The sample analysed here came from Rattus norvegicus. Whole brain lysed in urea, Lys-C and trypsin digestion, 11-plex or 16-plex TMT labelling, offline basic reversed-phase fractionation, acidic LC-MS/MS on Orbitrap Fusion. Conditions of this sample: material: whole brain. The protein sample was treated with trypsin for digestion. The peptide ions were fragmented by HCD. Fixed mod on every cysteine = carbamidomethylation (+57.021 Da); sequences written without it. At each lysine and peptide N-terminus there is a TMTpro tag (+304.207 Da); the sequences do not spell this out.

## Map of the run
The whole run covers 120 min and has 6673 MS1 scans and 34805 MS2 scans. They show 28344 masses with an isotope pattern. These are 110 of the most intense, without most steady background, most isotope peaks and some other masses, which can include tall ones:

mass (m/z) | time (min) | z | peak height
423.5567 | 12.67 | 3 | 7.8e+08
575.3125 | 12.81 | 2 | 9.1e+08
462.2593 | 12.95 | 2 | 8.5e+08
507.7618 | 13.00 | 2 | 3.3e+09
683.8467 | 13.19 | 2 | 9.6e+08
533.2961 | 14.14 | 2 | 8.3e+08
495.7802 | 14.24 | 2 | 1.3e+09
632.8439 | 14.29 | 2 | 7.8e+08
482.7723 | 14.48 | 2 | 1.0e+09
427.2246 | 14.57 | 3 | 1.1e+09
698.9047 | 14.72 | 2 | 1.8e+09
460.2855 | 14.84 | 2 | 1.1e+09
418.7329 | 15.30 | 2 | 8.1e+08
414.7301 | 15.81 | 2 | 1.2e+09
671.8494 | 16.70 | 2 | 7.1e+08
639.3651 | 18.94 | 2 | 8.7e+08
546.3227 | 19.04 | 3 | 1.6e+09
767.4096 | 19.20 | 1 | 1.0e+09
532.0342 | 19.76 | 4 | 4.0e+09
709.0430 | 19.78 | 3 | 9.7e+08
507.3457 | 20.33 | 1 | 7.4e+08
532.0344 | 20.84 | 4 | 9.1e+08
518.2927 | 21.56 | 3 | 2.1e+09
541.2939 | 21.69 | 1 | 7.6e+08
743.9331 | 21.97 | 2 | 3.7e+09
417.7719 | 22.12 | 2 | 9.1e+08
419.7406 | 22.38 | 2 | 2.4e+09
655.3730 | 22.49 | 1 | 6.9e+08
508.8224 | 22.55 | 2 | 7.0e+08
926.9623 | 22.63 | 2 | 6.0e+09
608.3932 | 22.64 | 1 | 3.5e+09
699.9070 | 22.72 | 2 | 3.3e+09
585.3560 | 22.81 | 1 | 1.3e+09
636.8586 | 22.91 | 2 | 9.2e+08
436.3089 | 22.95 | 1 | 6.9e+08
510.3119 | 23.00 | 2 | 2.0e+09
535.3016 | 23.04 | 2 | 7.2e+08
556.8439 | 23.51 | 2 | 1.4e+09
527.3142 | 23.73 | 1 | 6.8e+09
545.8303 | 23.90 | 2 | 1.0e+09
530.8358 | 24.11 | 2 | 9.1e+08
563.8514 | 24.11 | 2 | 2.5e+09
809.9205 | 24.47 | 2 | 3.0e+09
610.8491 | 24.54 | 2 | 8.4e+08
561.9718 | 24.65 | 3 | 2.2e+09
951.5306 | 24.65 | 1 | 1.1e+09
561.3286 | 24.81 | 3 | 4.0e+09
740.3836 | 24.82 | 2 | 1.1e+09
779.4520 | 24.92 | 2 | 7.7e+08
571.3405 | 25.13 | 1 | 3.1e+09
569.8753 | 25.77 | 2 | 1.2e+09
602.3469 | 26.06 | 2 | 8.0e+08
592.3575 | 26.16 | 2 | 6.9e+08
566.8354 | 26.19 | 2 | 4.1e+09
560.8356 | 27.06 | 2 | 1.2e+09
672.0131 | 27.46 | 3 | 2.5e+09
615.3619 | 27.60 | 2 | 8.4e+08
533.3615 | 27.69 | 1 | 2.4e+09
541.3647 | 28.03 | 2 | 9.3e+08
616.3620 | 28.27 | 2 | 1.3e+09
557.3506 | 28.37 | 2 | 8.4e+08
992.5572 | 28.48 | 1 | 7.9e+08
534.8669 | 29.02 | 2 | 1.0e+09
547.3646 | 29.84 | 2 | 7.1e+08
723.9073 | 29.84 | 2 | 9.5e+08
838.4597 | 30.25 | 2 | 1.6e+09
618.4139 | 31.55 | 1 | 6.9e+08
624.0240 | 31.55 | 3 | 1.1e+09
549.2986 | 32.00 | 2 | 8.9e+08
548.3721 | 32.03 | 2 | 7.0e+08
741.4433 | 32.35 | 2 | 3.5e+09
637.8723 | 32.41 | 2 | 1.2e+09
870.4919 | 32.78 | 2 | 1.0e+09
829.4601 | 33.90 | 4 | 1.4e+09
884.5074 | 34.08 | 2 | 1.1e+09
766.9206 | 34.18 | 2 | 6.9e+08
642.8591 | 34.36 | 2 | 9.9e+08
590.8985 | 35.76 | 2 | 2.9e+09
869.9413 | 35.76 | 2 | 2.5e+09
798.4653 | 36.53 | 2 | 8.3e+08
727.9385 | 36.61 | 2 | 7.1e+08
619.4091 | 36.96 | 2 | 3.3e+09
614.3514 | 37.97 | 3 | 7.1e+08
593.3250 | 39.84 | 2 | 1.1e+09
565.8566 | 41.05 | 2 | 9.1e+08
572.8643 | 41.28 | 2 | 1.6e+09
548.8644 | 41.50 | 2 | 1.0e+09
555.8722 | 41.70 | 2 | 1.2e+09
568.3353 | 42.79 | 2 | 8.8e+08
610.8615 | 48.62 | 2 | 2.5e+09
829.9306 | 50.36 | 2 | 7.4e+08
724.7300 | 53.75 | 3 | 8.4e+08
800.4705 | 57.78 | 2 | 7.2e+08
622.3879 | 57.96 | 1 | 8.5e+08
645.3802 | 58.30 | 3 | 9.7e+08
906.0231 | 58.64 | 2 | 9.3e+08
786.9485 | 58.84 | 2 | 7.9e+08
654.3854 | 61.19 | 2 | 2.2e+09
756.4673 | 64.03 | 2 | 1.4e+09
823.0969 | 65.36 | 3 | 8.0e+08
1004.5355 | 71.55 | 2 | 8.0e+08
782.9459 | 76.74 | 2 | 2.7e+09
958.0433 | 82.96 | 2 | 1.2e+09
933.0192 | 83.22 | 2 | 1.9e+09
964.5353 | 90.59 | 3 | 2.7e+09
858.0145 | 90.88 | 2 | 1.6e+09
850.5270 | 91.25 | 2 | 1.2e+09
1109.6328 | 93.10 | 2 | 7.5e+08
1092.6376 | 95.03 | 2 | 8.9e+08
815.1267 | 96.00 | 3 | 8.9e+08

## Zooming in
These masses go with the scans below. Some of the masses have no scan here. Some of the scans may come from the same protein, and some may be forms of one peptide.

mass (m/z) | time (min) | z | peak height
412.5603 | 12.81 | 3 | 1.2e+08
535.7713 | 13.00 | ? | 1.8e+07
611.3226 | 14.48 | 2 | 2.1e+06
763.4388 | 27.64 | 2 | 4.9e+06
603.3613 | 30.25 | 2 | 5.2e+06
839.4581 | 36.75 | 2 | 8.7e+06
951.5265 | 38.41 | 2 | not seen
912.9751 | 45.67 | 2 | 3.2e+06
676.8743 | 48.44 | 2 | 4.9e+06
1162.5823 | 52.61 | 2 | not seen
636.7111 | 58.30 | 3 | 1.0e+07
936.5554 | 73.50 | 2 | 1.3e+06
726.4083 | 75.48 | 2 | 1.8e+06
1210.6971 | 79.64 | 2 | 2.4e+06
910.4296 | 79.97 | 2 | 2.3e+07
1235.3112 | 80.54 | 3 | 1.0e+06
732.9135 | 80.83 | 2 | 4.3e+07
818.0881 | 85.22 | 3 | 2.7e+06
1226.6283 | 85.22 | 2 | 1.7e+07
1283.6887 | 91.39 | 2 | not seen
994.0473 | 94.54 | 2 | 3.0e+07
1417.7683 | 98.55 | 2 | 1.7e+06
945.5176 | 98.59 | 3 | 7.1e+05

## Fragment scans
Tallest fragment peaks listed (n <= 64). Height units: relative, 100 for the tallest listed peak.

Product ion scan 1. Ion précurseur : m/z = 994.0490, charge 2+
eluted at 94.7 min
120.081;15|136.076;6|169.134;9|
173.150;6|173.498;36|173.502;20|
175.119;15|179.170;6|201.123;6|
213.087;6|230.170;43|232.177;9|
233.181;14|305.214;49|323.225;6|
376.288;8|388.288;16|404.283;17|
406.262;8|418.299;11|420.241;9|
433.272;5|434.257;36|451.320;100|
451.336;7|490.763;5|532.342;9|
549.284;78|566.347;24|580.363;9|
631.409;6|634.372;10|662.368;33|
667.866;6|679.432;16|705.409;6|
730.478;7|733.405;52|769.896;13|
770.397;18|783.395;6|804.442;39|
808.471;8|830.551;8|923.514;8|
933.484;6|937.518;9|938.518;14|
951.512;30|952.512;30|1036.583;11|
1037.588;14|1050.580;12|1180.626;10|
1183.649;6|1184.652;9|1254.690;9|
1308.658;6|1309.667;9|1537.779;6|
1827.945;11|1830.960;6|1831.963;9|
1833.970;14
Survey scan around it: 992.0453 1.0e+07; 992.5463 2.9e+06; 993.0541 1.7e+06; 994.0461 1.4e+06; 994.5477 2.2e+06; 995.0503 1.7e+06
Ions assigned: {"451.320": "y1+", "566.347": "y2+", "679.432": "y3+", "808.471": "y4+", "937.518": "y5+", "1036.583": "y6+", "1183.649": "y7+", "1254.690": "y8+", "434.257": "b1+", "549.284": "b2+", "662.368": "b3+", "733.405": "b4+", "804.442": "b5+", "951.512": "b6+", "1050.580": "b7+", "1308.658": "b9+", "406.262": "a1+", "634.372": "a3+", "705.409": "a4+", "923.514": "a6+", "120.081": "immonium F", "305.214": "intact tag", "952.512": "b6+ M+1", "1037.588": "y6+ M+1", "1309.667": "b9+ M+1"}
Candidate: EDLAAFVEELDK
Certainty: very strong
Also possible: none
From: DNA topoisomerase 2 (Top2b, A0A8I5Y7L4)

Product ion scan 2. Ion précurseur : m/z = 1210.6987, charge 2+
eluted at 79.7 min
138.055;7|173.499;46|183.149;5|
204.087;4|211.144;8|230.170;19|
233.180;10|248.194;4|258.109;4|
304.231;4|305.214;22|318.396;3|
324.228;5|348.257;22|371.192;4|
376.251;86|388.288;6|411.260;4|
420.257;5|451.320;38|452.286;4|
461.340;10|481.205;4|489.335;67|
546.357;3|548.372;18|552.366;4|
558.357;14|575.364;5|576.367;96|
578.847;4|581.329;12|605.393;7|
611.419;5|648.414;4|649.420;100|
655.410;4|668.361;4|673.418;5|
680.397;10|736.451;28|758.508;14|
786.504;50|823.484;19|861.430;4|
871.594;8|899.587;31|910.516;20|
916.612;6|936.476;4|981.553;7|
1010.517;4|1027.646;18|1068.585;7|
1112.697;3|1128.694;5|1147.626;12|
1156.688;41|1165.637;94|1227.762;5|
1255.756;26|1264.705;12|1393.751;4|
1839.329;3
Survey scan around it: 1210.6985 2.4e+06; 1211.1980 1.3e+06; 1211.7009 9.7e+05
Ions assigned: {"451.320": "y1+", "552.366": "y2+", "649.420": "y3+", "736.451": "y4+", "823.484": "y5+", "910.516": "y6+", "981.553": "y7+", "1068.585": "y8+", "1165.637": "y9+", "1264.705": "y10+", "1393.751": "y11+", "376.251": "b1+", "489.335": "b2+", "576.367": "b3+", "673.418": "b4+", "786.504": "b5+", "899.587": "b6+", "1027.646": "b7+", "1156.688": "b8+", "1255.756": "b9+", "1147.626": "y9-H2O+", "558.357": "b3-H2O+", "655.410": "b4-H2O+", "348.257": "a1+", "461.340": "a2+", "548.372": "a3+", "758.508": "a5+", "871.594": "a6+", "1128.694": "a8+", "1227.762": "a9+", "183.149": "int PL-CO", "211.144": "int PL", "258.109": "int QE", "324.228": "int PLL", "371.192": "int LQE", "411.260": "int LSPL", "452.286": "int PLLQ", "581.329": "int PLLQE", "680.397": "int PLLQEV", "305.214": "intact tag"}
Candidate: ALSPLLQEVPSASSSPTK
Certainty: very strong
Also possible: none
From: Protocadherin 17 (Predicted) (Pcdh17, A6HU20)

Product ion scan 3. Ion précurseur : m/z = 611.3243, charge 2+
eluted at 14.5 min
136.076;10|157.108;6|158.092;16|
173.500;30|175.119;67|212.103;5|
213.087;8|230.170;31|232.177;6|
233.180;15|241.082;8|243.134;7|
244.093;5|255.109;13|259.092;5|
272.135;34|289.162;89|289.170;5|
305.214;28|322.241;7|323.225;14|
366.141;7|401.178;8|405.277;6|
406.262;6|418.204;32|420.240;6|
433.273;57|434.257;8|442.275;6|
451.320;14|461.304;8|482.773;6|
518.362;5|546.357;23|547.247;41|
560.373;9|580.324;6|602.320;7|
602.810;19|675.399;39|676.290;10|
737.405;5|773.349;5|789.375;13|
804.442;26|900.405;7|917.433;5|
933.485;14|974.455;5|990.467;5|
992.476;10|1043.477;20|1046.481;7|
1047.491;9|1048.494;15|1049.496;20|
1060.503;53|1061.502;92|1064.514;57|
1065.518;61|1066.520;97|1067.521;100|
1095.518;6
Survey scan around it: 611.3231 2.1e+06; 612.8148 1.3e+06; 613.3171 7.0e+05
Ions assigned: {"175.119": "y1+", "289.162": "y2+", "418.204": "y3+", "547.247": "y4+", "676.290": "y5+", "789.375": "y6+", "433.273": "b1+", "546.357": "b2+", "675.399": "b3+", "804.442": "b4+", "933.485": "b5+", "157.108": "y1-H2O+", "158.092": "y1-NH3+", "272.135": "y2-NH3+", "401.178": "y3-NH3+", "405.277": "a1+", "518.362": "a2+", "602.320": "p-H2O++", "602.810": "p-NH3++", "305.214": "intact tag"}
Candidate: QIEEENR
Certainty: weak
Also possible: QLEEENR (weak)
From: Paired amphipathic helix protein Sin3a (Sin3a, D3ZBP2)

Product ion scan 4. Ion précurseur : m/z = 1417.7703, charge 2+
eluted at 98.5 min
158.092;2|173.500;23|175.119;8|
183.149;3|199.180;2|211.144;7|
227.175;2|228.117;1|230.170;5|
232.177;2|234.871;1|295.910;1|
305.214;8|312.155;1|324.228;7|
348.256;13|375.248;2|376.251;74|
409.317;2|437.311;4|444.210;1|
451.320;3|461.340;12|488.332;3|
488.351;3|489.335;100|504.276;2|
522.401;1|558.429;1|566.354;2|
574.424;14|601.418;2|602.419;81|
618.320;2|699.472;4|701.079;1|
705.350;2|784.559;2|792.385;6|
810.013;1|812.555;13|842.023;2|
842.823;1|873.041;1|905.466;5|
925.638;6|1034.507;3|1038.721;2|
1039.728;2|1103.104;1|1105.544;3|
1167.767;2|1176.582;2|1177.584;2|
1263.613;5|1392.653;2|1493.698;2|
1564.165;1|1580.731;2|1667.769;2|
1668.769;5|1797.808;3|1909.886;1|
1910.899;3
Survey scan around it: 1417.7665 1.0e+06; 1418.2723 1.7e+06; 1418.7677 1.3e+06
Ions assigned: {"175.119": "y1+", "504.276": "y4+", "618.320": "y5+", "705.350": "y6+", "792.385": "y7+", "905.466": "y8+", "1034.507": "y9+", "1105.544": "y10+", "1176.582": "y11+", "1263.613": "y12+", "1392.653": "y13+", "1493.698": "y14+", "1580.731": "y15+", "1667.769": "y16+", "1909.886": "y18+", "376.251": "b1+", "489.335": "b2+", "602.419": "b3+", "699.472": "b4+", "812.555": "b5+", "925.638": "b6+", "1038.721": "b7+", "1167.767": "b8+", "158.092": "y1-NH3+", "348.256": "a1+", "461.340": "a2+", "574.424": "a3+", "784.559": "a5+", "183.149": "int LP-CO", "199.180": "int LL-CO", "211.144": "int LP", "227.175": "int LL", "324.228": "int LLP", "437.311": "int LLPL", "444.210": "int NSLE", "566.354": "int PLLLE", "305.214": "intact tag", "1039.728": "b7+ M+1", "1177.584": "y11+ M+1", "1910.899": "y18+ M+1"}
Candidate: ALLPLLLESSTESAAEISSNSLER
Certainty: very strong
Also possible: none
From: E3 ubiquitin-protein ligase UBR4 (Ubr4, Q2TL32)

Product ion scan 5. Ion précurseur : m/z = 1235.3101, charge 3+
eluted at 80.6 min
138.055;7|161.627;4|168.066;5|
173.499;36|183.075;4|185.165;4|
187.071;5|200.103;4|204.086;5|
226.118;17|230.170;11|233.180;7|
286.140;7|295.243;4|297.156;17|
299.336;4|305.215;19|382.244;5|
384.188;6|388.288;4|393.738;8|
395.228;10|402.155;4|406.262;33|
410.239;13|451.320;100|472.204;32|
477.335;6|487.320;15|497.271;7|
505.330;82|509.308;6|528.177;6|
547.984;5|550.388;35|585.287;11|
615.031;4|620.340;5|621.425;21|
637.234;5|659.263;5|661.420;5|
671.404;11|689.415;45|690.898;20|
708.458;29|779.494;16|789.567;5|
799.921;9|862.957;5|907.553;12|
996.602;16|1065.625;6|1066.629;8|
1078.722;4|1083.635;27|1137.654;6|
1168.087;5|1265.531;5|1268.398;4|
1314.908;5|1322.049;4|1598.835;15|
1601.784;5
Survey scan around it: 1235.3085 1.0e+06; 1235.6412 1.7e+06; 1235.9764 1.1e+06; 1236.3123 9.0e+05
Ions assigned: {"451.320": "y1+", "550.388": "y2+", "621.425": "y3+", "708.458": "y4+", "779.494": "y5+", "907.553": "y6+", "406.262": "b1+", "505.330": "b2+", "689.415": "b4+", "996.602": "b7+", "1083.635": "b8+", "487.320": "b2-H2O+", "671.404": "b4-H2O+", "1065.625": "b8-H2O+", "477.335": "a2+", "661.420": "a4+", "187.071": "int EG", "200.103": "int QA", "226.118": "int PQ", "286.140": "int VEG", "297.156": "int PQA", "384.188": "int SPQA", "395.228": "int SPPI", "410.239": "int PQAL", "509.308": "int PQALV", "620.340": "int PPISPQ", "305.215": "intact tag", "1066.629": "b8-H2O+ M+1"}
Candidate: TVPSPPISPQALVEGENDEQSSTEQASAVK
Certainty: strong
Also possible: none
From: E3 ubiquitin-protein ligase UBR4 (Ubr4, Q2TL32)

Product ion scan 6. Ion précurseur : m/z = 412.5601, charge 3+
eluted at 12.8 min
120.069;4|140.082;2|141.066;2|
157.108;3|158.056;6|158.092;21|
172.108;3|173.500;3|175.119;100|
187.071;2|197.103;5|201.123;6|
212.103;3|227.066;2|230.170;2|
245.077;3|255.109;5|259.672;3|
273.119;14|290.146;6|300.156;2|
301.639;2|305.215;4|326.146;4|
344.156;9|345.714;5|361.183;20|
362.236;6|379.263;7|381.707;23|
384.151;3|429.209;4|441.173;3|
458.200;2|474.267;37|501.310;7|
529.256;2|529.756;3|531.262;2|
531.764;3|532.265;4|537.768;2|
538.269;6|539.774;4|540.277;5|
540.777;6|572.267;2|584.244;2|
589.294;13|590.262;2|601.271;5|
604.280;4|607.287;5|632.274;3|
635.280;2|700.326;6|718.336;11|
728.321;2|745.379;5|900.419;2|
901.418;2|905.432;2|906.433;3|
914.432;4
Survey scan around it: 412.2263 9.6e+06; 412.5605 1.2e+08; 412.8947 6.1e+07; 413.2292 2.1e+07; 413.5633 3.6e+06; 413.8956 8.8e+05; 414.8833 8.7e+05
Ions assigned: {"175.119": "y1+", "290.146": "y2+", "361.183": "y3+", "474.267": "y4+", "589.294": "y5+", "197.103": "y5+++", "718.336": "y6+", "362.236": "b1+", "259.672": "b2++", "381.707": "b4++", "157.108": "y1-H2O+", "158.092": "y1-NH3+", "273.119": "y2-NH3+", "344.156": "y3-NH3+", "572.267": "y5-NH3+", "700.326": "y6-H2O+", "429.209": "y7-NH3++", "501.310": "b2-NH3+", "745.379": "b4-NH3+", "187.071": "int AD", "227.066": "int ED-H2O", "245.077": "int ED", "300.156": "int DIA", "305.215": "intact tag"}
Candidate: GREDIADR
Certainty: very strong
Also possible: none
From: Ras/Rap GTPase-activating protein SynGAP (Syngap1, Q9QUH6)

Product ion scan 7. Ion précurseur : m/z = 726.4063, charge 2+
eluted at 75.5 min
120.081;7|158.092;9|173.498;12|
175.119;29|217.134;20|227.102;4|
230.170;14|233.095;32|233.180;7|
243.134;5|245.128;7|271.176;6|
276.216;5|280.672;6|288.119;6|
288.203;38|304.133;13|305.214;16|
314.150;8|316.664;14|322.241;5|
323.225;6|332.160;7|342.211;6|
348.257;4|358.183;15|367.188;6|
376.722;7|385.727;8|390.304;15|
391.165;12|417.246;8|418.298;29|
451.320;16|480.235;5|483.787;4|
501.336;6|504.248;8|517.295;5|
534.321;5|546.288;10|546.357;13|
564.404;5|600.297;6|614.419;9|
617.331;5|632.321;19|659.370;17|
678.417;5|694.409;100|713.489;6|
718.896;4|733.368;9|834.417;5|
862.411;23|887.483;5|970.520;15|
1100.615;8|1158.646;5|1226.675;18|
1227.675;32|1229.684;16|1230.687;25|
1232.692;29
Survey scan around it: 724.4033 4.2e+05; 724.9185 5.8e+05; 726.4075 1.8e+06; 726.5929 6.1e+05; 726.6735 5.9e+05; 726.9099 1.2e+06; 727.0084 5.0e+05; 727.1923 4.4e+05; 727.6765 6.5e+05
Ions assigned: {"175.119": "y1+", "288.203": "y2+", "417.246": "y3+", "546.288": "y4+", "887.483": "y7+", "418.298": "b1+", "678.417": "b3+", "158.092": "y1-NH3+", "271.176": "y2-NH3+", "970.520": "y8-CH4SO+", "501.336": "b2-CH4SO+", "614.419": "b3-CH4SO+", "713.489": "b4-CH4SO+", "1100.615": "b7-CH4SO+", "390.304": "a1+", "694.409": "p-CH4SO++", "305.214": "intact tag"}
Candidate: LM[+15.9949]LVEEELR
Certainty: very strong
Also possible: none
From: Ras/Rap GTPase-activating protein SynGAP (Syngap1, Q9QUH6)

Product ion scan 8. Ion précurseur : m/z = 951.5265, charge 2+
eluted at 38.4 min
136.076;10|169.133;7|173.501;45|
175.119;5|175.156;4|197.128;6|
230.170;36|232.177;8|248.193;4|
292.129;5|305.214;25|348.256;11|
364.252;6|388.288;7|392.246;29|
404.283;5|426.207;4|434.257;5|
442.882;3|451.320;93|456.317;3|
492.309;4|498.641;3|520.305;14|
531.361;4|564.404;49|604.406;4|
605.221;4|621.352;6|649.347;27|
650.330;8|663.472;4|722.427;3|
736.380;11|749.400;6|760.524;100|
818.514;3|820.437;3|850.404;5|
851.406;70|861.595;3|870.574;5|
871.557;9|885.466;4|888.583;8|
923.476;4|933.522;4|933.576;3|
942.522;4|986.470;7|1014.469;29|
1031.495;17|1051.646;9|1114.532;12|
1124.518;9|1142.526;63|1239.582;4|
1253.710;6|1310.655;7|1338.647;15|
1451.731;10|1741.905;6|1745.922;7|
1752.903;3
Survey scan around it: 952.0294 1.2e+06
Ions assigned: {"451.320": "y1+", "564.404": "y2+", "663.472": "y3+", "760.524": "y4+", "888.583": "y5+", "1051.646": "y6+", "1253.710": "y8+", "392.246": "b1+", "520.305": "b2+", "649.347": "b3+", "736.380": "b4+", "851.406": "b5+", "1014.469": "b6+", "1142.526": "b7+", "1239.582": "b8+", "1338.647": "b9+", "1451.731": "b10+", "871.557": "y5-NH3+", "1124.518": "b7-H2O+", "364.252": "a1+", "492.309": "a2+", "621.352": "a3+", "986.470": "a6+", "1114.532": "a7+", "1310.655": "a9+", "942.522": "p-H2O++", "169.133": "int PV-CO", "197.128": "int PV", "292.129": "int YQ", "136.076": "immonium Y", "305.214": "intact tag"}
Candidate: SQESDYQPVIK
Certainty: very strong
Also possible: none
From: Intraflagellar transport 74 homolog (Chlamydomonas) (Ift74, F7FIM8)

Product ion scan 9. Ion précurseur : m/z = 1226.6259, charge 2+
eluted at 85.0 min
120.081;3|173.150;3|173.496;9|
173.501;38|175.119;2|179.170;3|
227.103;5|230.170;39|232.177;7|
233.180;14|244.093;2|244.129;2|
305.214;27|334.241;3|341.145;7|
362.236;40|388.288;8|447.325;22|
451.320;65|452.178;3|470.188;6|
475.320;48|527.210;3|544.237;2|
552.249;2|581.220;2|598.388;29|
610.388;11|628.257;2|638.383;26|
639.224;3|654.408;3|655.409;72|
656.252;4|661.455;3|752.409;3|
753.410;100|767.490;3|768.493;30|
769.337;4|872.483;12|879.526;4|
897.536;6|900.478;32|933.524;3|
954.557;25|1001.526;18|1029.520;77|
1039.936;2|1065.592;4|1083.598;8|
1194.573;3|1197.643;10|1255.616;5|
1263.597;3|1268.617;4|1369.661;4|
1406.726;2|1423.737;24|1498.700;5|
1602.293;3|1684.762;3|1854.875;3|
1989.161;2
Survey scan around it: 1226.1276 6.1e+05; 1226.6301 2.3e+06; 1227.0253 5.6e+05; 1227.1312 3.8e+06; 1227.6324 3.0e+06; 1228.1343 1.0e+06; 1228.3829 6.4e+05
Ions assigned: {"451.320": "y1+", "598.388": "y2+", "655.409": "y3+", "768.493": "y4+", "897.536": "y5+", "954.557": "y6+", "1083.598": "y7+", "1197.643": "y8+", "1423.737": "y10+", "362.236": "b1+", "475.320": "b2+", "638.383": "b3+", "753.410": "b4+", "900.478": "b5+", "1029.520": "b6+", "1255.616": "b8+", "1369.661": "b9+", "1498.700": "b10+", "1684.762": "b12+", "1854.875": "b14+", "879.526": "y5-H2O+", "1065.592": "y7-H2O+", "334.241": "a1+", "447.325": "a2+", "610.388": "a3+", "872.483": "a5+", "1001.526": "a6+", "227.103": "int EP", "244.093": "int EN", "341.145": "int PEN", "470.188": "int EPEN", "527.210": "int PENEG", "656.252": "int PENEGE", "120.081": "immonium F", "305.214": "intact tag"}
Candidate: GLYDFEPENEGELGFK
Certainty: very strong
Also possible: none
From: Endophilin-A3 (Sh3gl3, O35180)

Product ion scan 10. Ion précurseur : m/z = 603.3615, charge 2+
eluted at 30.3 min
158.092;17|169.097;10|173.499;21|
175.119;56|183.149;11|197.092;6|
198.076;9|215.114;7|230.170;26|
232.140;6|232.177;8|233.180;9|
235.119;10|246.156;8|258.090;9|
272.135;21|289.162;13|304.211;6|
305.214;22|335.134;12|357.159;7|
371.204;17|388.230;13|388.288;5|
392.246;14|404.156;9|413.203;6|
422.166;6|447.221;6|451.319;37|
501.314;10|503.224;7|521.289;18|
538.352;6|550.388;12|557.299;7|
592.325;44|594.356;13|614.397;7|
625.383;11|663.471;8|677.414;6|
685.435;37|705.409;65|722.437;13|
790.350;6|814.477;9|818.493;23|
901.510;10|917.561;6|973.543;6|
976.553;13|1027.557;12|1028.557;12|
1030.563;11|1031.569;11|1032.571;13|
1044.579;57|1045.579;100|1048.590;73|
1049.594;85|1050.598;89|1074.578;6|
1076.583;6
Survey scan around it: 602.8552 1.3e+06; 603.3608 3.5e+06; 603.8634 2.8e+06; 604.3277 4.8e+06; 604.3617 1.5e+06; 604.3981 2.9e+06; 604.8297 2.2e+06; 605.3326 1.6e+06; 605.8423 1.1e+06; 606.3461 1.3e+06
Ions assigned: {"175.119": "y1+", "232.140": "y2+", "289.162": "y3+", "388.230": "y4+", "501.314": "y5+", "614.397": "y6+", "685.435": "y7+", "814.477": "y8+", "392.246": "b1+", "521.289": "b2+", "592.325": "b3+", "705.409": "b4+", "818.493": "b5+", "917.561": "b6+", "158.092": "y1-NH3+", "215.114": "y2-NH3+", "272.135": "y3-NH3+", "371.204": "y4-NH3+", "677.414": "a4+", "594.356": "p-H2O++", "305.214": "intact tag"}
Candidate: SEAIIVGGR
Certainty: very strong
Also possible: none
From: High affinity choline transporter 1 (Slc5a7, Q9JMD7)

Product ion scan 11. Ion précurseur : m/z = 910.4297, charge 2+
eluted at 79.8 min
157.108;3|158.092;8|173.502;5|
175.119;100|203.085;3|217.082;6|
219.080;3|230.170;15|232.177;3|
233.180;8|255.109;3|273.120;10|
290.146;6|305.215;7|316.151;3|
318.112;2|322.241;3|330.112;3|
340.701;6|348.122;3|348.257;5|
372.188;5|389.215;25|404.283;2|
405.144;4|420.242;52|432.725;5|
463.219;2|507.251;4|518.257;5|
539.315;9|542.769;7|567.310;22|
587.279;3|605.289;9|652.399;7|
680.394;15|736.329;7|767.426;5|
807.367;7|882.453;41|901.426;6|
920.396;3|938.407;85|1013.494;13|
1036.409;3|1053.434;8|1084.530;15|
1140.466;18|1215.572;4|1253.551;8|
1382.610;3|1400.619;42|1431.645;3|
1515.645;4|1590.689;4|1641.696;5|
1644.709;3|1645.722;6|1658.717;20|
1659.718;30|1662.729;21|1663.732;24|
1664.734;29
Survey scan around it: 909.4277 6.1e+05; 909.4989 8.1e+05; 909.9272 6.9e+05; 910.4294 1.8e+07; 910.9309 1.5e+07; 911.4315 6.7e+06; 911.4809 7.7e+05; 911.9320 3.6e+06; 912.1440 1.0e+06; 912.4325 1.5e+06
Ions assigned: {"175.119": "y1+", "290.146": "y2+", "389.215": "y3+", "518.257": "y4+", "605.289": "y5+", "736.329": "y6+", "807.367": "y7+", "938.407": "y8+", "1053.434": "y9+", "1140.466": "y10+", "1253.551": "y11+", "1400.619": "y12+", "420.242": "b1+", "567.310": "b2+", "680.394": "b3+", "767.426": "b4+", "882.453": "b5+", "1013.494": "b6+", "1084.530": "b7+", "1215.572": "b8+", "1431.645": "b10+", "157.108": "y1-H2O+", "158.092": "y1-NH3+", "273.120": "y2-NH3+", "372.188": "y3-NH3+", "587.279": "y5-H2O+", "920.396": "y8-H2O+", "1036.409": "y9-NH3+", "1382.610": "y12-H2O+", "539.315": "a2+", "652.399": "a3+", "901.426": "p-H2O++", "203.085": "int MA", "217.082": "int SE", "219.080": "int MS", "316.151": "int LSD", "318.112": "int DMA", "330.112": "int MSE-H2O", "348.122": "int MSE", "405.144": "int SDMA", "463.219": "int FLSD", "305.215": "intact tag"}
Candidate: DFLSDMAMSEVDR
Certainty: very strong
Also possible: none
From: Ras/Rap GTPase-activating protein SynGAP (Syngap1, Q9QUH6)

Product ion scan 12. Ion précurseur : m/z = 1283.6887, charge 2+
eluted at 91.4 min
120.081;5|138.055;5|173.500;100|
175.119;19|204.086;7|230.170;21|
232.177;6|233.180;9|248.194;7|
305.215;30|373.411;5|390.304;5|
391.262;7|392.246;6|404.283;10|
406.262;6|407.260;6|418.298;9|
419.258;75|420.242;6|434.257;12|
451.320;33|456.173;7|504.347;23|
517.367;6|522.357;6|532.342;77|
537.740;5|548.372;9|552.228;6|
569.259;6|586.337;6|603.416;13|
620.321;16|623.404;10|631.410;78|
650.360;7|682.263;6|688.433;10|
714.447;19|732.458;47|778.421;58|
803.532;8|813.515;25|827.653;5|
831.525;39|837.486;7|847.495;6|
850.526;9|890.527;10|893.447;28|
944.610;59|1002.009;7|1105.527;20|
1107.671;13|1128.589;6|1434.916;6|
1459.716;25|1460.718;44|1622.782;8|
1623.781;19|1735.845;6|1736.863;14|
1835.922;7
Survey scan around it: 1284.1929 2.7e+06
Ions assigned: {"175.119": "y1+", "650.360": "y5+", "778.421": "y6+", "893.447": "y7+", "1105.527": "y9+", "1459.716": "y13+", "1622.782": "y14+", "419.258": "b1+", "532.342": "b2+", "631.410": "b3+", "732.458": "b4+", "831.525": "b5+", "944.610": "b6+", "1107.671": "b7+", "714.447": "b4-H2O+", "813.515": "b5-H2O+", "391.262": "a1+", "504.347": "a2+", "603.416": "a3+", "803.532": "a5+", "456.173": "int PDDQ", "569.259": "int PDDQL", "305.215": "intact tag"}
Candidate: NLVTVLYPSGIPDDQLQAYR
Certainty: very strong
Also possible: none
From: Ufm1-specific protease 2 (Ufsp2, Q5XIB4)

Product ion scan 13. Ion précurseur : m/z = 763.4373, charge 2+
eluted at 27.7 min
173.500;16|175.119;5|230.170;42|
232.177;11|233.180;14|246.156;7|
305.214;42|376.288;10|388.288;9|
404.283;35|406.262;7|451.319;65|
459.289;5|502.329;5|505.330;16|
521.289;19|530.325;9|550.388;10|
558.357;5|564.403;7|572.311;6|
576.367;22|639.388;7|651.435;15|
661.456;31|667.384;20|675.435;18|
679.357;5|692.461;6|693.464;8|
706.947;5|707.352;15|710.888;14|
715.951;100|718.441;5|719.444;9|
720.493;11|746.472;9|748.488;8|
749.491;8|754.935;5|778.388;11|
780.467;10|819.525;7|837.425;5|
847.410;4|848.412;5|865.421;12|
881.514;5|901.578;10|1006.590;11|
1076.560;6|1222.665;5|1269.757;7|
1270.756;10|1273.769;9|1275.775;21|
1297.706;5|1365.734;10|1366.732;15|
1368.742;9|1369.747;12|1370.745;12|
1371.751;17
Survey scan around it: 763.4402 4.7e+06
Ions assigned: {"451.319": "y1+", "564.403": "y2+", "661.456": "y3+", "748.488": "y4+", "819.525": "y5+", "406.262": "b1+", "521.289": "b2+", "707.352": "b4+", "778.388": "b5+", "865.421": "b6+", "847.410": "b6-H2O+", "679.357": "a4+", "837.425": "a6+", "305.214": "intact tag"}
Candidate: TDGEASPLK
Certainty: very strong
Also possible: none
From: Voltage-dependent R-type calcium channel subunit alpha (Cacna1e, A0A8I5ZMA4)

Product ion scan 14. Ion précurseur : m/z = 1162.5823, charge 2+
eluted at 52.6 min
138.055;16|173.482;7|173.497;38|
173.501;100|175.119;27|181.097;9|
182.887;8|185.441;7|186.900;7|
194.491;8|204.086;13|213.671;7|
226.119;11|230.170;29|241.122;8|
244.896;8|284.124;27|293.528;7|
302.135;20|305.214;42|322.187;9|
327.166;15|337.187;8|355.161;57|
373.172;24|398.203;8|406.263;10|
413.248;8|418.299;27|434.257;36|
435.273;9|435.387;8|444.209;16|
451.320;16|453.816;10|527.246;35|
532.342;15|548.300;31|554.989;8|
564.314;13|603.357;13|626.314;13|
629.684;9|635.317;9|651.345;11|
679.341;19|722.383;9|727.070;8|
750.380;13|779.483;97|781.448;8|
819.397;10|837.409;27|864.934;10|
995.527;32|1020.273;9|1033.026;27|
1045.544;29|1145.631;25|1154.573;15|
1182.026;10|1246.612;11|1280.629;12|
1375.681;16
Ions assigned: {"175.119": "y1+", "322.187": "y2+", "435.273": "y3+", "564.314": "y4+", "1045.544": "y8+", "1246.612": "y10+", "434.257": "b1+", "548.300": "b2+", "679.341": "b3+", "750.380": "b4+", "837.409": "b5+", "819.397": "b5-H2O+", "406.263": "a1+", "651.345": "a3+", "722.383": "a4+", "305.214": "intact tag"}
Candidate: ENMASLQSNPQQQELFR
Certainty: very strong
Also possible: none
From: Very long-chain specific acyl-CoA dehydrogenase, mitochondrial (Acadvl, P45953)

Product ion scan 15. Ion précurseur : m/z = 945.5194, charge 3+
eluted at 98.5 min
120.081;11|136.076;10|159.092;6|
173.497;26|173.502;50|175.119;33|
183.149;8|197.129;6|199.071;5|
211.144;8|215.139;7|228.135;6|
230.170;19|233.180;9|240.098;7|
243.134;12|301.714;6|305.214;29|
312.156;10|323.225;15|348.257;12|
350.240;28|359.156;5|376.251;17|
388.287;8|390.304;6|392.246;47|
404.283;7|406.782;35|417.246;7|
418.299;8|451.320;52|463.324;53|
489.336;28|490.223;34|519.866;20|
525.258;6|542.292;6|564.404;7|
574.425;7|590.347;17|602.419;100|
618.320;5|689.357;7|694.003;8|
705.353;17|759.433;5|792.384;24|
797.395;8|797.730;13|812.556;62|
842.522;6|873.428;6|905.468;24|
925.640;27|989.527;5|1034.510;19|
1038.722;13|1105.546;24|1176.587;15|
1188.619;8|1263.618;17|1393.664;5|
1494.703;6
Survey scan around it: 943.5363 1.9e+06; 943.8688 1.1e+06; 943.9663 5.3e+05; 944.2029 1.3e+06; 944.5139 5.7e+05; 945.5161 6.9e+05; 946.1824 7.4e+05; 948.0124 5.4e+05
The same neutral mass as scan 4, in a different charge state and at about the same time. The peaks in common include scan 4's y5+, y6+, y7+, y8+, y9+, y10+, y11+ and y12+.
Ions assigned: {"175.119": "y1+", "417.246": "y3+", "618.320": "y5+", "705.353": "y6+", "792.384": "y7+", "905.468": "y8+", "1034.510": "y9+", "1105.546": "y10+", "1176.587": "y11+", "1263.618": "y12+", "376.251": "b1+", "489.336": "b2+", "602.419": "b3+", "812.556": "b5+", "925.640": "b6+", "1038.722": "b7+", "348.257": "a1+", "574.425": "a3+", "183.149": "int LP-CO", "211.144": "int LP", "215.139": "int LE-CO", "243.134": "int LE", "359.156": "int ESAA", "305.214": "intact tag"}
Candidate: ALLPLLLESSTESAAEISSNSLER
Certainty: very strong
Also possible: none
From: E3 ubiquitin-protein ligase UBR4 (Ubr4, Q2TL32)

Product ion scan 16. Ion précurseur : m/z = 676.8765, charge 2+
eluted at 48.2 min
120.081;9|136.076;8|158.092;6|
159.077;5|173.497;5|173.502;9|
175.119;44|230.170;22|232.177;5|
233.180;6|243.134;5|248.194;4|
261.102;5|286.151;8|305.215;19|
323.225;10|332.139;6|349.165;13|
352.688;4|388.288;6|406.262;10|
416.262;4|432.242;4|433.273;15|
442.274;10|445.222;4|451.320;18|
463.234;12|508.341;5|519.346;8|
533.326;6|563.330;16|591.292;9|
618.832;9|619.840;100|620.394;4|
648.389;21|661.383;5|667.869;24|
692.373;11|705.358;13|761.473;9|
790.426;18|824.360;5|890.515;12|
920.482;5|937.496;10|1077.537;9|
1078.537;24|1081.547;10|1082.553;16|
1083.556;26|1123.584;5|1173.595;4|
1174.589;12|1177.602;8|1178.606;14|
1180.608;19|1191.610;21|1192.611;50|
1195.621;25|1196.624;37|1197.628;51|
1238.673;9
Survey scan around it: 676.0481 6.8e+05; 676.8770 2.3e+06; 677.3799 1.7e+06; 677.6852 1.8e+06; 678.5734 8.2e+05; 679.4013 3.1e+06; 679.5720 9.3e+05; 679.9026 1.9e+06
Ions assigned: {"175.119": "y1+", "416.262": "y3+", "563.330": "y4+", "692.373": "y5+", "920.482": "y7+", "433.273": "b1+", "661.383": "b3+", "790.426": "b4+", "937.496": "b5+", "158.092": "y1-NH3+", "286.151": "y2-NH3+", "667.869": "p-H2O++", "120.081": "immonium F", "305.215": "intact tag"}
Candidate: QVEEFLQR
Certainty: very strong
Also possible: none
From: non-specific serine/threonine protein kinase (Nek1, D3ZB99)

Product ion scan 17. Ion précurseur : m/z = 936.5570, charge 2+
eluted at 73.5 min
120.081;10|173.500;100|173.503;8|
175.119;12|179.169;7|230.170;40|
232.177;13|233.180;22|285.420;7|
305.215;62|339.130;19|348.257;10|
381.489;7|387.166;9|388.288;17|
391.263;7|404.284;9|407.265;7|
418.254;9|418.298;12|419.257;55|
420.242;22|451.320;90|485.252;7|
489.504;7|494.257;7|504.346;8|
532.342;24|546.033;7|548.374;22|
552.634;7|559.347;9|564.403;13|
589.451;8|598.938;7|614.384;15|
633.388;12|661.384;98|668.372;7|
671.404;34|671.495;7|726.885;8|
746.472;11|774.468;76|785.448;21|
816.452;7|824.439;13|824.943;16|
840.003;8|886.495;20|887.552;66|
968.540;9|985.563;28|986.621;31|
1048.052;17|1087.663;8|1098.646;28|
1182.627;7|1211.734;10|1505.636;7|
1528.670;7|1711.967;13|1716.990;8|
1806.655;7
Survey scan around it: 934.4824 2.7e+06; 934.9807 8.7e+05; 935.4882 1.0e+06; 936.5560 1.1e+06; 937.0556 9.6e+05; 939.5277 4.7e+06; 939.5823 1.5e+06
Ions assigned: {"451.320": "y1+", "614.384": "y2+", "671.404": "y3+", "785.448": "y4+", "886.495": "y5+", "985.563": "y6+", "1098.646": "y7+", "1211.734": "y8+", "419.257": "b1+", "532.342": "b2+", "661.384": "b3+", "774.468": "b4+", "887.552": "b5+", "986.621": "b6+", "1087.663": "b7+", "968.540": "y6-NH3+", "391.263": "a1+", "504.346": "a2+", "633.388": "a3+", "746.472": "a4+", "305.215": "intact tag"}
Candidate: NLEIIVTNGYK
Certainty: very strong
Also possible: none
From: Acyl-CoA-binding domain-containing protein 5 (Acbd5, A0A8I6AH07)

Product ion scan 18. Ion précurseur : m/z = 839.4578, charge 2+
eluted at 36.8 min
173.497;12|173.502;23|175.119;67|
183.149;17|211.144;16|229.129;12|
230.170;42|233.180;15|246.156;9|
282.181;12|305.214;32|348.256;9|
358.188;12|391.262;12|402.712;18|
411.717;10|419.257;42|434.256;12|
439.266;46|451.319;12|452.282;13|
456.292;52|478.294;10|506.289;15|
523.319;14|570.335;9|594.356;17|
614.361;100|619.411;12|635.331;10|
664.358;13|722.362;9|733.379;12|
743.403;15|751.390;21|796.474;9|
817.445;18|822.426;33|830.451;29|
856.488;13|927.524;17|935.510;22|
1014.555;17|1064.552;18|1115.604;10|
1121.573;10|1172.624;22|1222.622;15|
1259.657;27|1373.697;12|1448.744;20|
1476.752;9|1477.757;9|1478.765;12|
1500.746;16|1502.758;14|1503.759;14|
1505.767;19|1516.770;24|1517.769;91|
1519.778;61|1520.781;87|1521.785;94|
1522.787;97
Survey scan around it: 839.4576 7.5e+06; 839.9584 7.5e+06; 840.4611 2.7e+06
Ions assigned: {"175.119": "y1+", "246.156": "y2+", "456.292": "y4+", "614.361": "y6+", "743.403": "y7+", "856.488": "y8+", "927.524": "y9+", "1014.555": "y10+", "1115.604": "y11+", "1172.624": "y12+", "1259.657": "y13+", "419.257": "b1+", "506.289": "b2+", "664.358": "b4+", "751.390": "b5+", "822.426": "b6+", "935.510": "b7+", "1064.552": "b8+", "1121.573": "b9+", "1222.622": "b10+", "229.129": "y2-NH3+", "439.266": "y4-NH3+", "733.379": "b5-H2O+", "391.262": "a1+", "478.294": "a2+", "830.451": "p-H2O++", "183.149": "int PL-CO", "211.144": "int PL", "282.181": "int PLA", "305.214": "intact tag"}
Candidate: NSGTSALEGTPLAR
Certainty: very strong
Also possible: none
From: Voltage-dependent R-type calcium channel subunit alpha (Cacna1e, A0A8I5ZMA4)

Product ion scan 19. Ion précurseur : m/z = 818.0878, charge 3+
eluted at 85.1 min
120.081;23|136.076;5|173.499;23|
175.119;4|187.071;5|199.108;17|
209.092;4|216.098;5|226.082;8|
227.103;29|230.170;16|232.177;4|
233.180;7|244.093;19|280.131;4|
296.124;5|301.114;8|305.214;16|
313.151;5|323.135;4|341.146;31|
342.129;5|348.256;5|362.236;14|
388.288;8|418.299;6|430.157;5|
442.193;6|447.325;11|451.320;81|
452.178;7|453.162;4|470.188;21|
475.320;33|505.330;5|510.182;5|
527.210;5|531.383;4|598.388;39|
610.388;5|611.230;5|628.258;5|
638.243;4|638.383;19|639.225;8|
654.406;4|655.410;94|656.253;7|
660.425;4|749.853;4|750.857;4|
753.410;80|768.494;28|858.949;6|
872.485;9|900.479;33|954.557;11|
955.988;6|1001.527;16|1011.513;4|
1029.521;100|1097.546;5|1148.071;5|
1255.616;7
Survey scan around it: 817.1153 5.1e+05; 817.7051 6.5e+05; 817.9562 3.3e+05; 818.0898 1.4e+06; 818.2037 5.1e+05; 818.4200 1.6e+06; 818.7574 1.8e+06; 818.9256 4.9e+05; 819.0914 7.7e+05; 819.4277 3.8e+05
Same neutral mass as scan 9, at another charge and at about the same time. Recurring here: scan 9's b5+, b6+, b8+, y1+, y2+, y3+, y4+ and y6+.
Ions assigned: {"451.320": "y1+", "598.388": "y2+", "655.410": "y3+", "768.494": "y4+", "954.557": "y6+", "362.236": "b1+", "475.320": "b2+", "638.383": "b3+", "753.410": "b4+", "900.479": "b5+", "1029.521": "b6+", "1255.616": "b8+", "1011.513": "b6-H2O+", "447.325": "a2+", "610.388": "a3+", "872.485": "a5+", "1001.527": "a6+", "187.071": "int EG", "199.108": "int EP-CO", "209.092": "int EP-H2O", "216.098": "int EN-CO", "226.082": "int EN-H2O", "227.103": "int EP", "244.093": "int EN", "301.114": "int NEG", "323.135": "int PEN-H2O", "341.146": "int PEN", "430.157": "int ENEG", "470.188": "int EPEN", "527.210": "int PENEG", "656.253": "int PENEGE", "120.081": "immonium F", "136.076": "immonium Y", "305.214": "intact tag"}
Candidate: GLYDFEPENEGELGFK
Certainty: very strong
Also possible: none
From: Endophilin-A3 (Sh3gl3, O35180)

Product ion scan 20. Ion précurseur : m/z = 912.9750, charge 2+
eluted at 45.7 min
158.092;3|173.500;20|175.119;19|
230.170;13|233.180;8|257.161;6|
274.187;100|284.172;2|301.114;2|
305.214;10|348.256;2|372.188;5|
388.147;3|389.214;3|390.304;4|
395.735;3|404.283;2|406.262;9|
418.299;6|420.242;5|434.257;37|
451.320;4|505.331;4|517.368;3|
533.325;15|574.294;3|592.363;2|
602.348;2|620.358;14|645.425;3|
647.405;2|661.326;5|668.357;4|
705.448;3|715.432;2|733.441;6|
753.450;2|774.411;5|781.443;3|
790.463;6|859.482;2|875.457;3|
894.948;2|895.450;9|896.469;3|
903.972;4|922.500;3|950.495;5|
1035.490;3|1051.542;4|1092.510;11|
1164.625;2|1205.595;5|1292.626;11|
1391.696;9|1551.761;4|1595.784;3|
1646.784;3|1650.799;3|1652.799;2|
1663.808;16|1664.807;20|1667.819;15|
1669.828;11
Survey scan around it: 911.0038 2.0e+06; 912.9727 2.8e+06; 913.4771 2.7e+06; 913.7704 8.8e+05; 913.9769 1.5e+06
Ions assigned: {"175.119": "y1+", "274.187": "y2+", "389.214": "y3+", "574.294": "y5+", "661.326": "y6+", "774.411": "y7+", "875.457": "y8+", "1035.490": "y9+", "1092.510": "y10+", "1205.595": "y11+", "1292.626": "y12+", "1391.696": "y13+", "434.257": "b1+", "533.325": "b2+", "620.358": "b3+", "733.441": "b4+", "790.463": "b5+", "950.495": "b6+", "1051.542": "b7+", "1164.625": "b8+", "1551.761": "b12+", "158.092": "y1-NH3+", "257.161": "y2-NH3+", "372.188": "y3-NH3+", "602.348": "b3-H2O+", "715.432": "b4-H2O+", "406.262": "a1+", "505.331": "a2+", "592.363": "a3+", "705.448": "a4+", "922.500": "a6+", "903.972": "p-H2O++", "301.114": "int GQD", "388.147": "int SGQD", "305.214": "intact tag"}
Candidate: EVSLGCTLSGQDVR
Certainty: very strong
Also possible: none
From: Beta-2-syntrophin (Sntb2, D3ZMX6)

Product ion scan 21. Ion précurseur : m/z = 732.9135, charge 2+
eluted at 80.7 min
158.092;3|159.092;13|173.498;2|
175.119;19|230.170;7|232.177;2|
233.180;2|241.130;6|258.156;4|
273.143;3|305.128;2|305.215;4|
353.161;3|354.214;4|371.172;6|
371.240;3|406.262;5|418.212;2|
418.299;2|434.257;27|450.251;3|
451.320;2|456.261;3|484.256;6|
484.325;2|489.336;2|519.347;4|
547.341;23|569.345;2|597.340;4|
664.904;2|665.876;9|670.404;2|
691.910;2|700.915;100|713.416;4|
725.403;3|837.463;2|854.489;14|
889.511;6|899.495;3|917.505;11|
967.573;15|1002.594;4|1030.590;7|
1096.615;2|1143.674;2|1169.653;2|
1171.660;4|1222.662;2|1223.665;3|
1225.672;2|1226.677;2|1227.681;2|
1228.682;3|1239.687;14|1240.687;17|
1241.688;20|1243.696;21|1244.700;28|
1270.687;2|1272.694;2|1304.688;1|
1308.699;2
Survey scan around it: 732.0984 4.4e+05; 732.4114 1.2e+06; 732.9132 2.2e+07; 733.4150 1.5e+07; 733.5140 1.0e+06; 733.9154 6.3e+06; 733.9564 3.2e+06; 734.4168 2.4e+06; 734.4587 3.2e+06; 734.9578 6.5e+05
Ions assigned: {"175.119": "y1+", "434.257": "b1+", "547.341": "b2+", "917.505": "b5+", "1030.590": "b6+", "1143.674": "b7+", "158.092": "y1-NH3+", "258.156": "y2-CH4SO+", "305.128": "y2-NH3+", "371.240": "y3-CH4SO+", "418.212": "y3-NH3+", "484.325": "y4-CH4SO+", "670.404": "y5-CH4SO+", "854.489": "y7-CH4SO+", "967.573": "y8-CH4SO+", "713.416": "b4-H2O+", "899.495": "b5-H2O+", "1272.694": "b8-H2O+", "406.262": "a1+", "519.347": "a2+", "889.511": "a5+", "1002.594": "a6+", "700.915": "p-CH4SO++", "353.161": "int PSW-H2O", "371.172": "int PSW", "484.256": "int LPSW", "597.340": "int PSWIL", "159.092": "immonium W", "305.215": "intact tag"}
Candidate: ELPSWILM[+15.9949]R
Certainty: very strong
Also possible: none
From: ATP synthase F(0) complex subunit f, mitochondrial (Atp5mf, D3ZAF6)

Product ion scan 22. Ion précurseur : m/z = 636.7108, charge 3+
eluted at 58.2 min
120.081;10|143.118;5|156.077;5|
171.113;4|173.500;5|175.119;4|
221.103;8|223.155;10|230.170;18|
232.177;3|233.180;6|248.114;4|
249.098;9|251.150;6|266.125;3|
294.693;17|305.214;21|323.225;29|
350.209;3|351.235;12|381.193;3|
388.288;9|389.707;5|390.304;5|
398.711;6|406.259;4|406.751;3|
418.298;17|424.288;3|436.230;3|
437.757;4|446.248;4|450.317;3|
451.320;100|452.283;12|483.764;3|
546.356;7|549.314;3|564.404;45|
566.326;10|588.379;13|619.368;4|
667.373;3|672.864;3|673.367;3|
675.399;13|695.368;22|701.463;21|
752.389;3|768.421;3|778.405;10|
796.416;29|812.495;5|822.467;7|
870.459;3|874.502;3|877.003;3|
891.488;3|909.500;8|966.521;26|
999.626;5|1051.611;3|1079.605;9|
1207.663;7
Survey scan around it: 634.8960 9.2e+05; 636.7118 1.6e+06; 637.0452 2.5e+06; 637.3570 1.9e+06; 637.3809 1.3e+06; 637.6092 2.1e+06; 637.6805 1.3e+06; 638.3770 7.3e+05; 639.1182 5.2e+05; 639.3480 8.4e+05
Ions assigned: {"451.320": "y1+", "564.404": "y2+", "701.463": "y3+", "351.235": "y3++", "999.626": "y6+", "452.283": "b1+", "566.326": "b2+", "695.368": "b3+", "796.416": "b4+", "909.500": "b5+", "966.521": "b6+", "1079.605": "b7+", "1207.663": "b8+", "672.864": "b9++", "812.495": "y4-NH3+", "406.751": "y4-NH3++", "778.405": "b4-H2O+", "891.488": "b5-H2O+", "424.288": "a1+", "667.373": "a3+", "768.421": "a4+", "1051.611": "a7+", "143.118": "int IG-CO", "171.113": "int IG", "223.155": "int HI-CO", "251.150": "int HI", "266.125": "int QH", "436.230": "int GLQH", "120.081": "immonium F", "305.214": "intact tag", "673.367": "b9++ M+1"}
Candidate: FNETIGLQHIK
Certainty: very strong
Also possible: none
From: CDP-diacylglycerol--glycerol-3-phosphate 3-phosphatidyltransferase (Pgs1, A6HL41)

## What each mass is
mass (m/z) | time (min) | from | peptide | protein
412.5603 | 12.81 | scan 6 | GREDIADR | Syngap1
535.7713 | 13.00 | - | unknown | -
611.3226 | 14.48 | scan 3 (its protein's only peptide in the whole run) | QIEEENR (I or L uncertain) | Sin3a (rests on one peptide)
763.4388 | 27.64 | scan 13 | TDGEASPLK | Cacna1e
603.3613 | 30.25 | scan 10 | SEAIIVGGR | Slc5a7
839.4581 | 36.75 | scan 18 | NSGTSALEGTPLAR | Cacna1e
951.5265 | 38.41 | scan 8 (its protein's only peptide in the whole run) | SQESDYQPVIK | Ift74 (rests on one peptide)
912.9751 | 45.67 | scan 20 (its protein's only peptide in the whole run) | EVSLGCTLSGQDVR | Sntb2 (rests on one peptide)
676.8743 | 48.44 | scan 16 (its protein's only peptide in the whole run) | QVEEFLQR | Nek1 (rests on one peptide)
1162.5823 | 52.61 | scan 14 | ENMASLQSNPQQQELFR | Acadvl
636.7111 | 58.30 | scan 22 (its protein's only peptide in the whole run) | FNETIGLQHIK | Pgs1 (rests on one peptide)
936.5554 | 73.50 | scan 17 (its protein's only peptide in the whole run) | NLEIIVTNGYK | Acbd5 (rests on one peptide)
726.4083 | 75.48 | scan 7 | LM[+15.9949]LVEEELR | Syngap1
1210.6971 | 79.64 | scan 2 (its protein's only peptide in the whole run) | ALSPLLQEVPSASSSPTK | Pcdh17 (rests on one peptide)
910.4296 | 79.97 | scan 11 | DFLSDMAMSEVDR | Syngap1
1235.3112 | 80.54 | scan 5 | TVPSPPISPQALVEGENDEQSSTEQASAVK | Ubr4
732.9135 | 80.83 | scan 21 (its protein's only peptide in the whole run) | ELPSWILM[+15.9949]R | Atp5mf (rests on one peptide)
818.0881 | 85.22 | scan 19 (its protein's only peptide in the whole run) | GLYDFEPENEGELGFK | Sh3gl3 (rests on one peptide)
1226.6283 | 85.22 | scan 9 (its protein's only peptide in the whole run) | GLYDFEPENEGELGFK | Sh3gl3 (rests on one peptide)
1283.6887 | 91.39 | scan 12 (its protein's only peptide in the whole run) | NLVTVLYPSGIPDDQLQAYR | Ufsp2 (rests on one peptide)
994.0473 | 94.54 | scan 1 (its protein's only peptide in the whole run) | EDLAAFVEELDK | Top2b (rests on one peptide)
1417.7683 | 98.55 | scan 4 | ALLPLLLESSTESAAEISSNSLER | Ubr4
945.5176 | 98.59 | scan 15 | ALLPLLLESSTESAAEISSNSLER | Ubr4

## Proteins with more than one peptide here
- Scans 4, 5 and 15: 2 peptides of E3 ubiquitin-protein ligase UBR4 (Ubr4, Q2TL32). These scans cover residues 205-234 and 1314-1337 of its 5194 residues.
- Scans 6, 7 and 11: 3 peptides of Ras/Rap GTPase-activating protein SynGAP (Syngap1, Q9QUH6). These scans cover residues 463-475, 580-587 and 1266-1274 of its 1308 residues.
- Scans 13 and 18: 2 peptides of Voltage-dependent R-type calcium channel subunit alpha (Cacna1e, A0A8I5ZMA4). These scans cover residues 548-561 and 1191-1199 of its 2412 residues.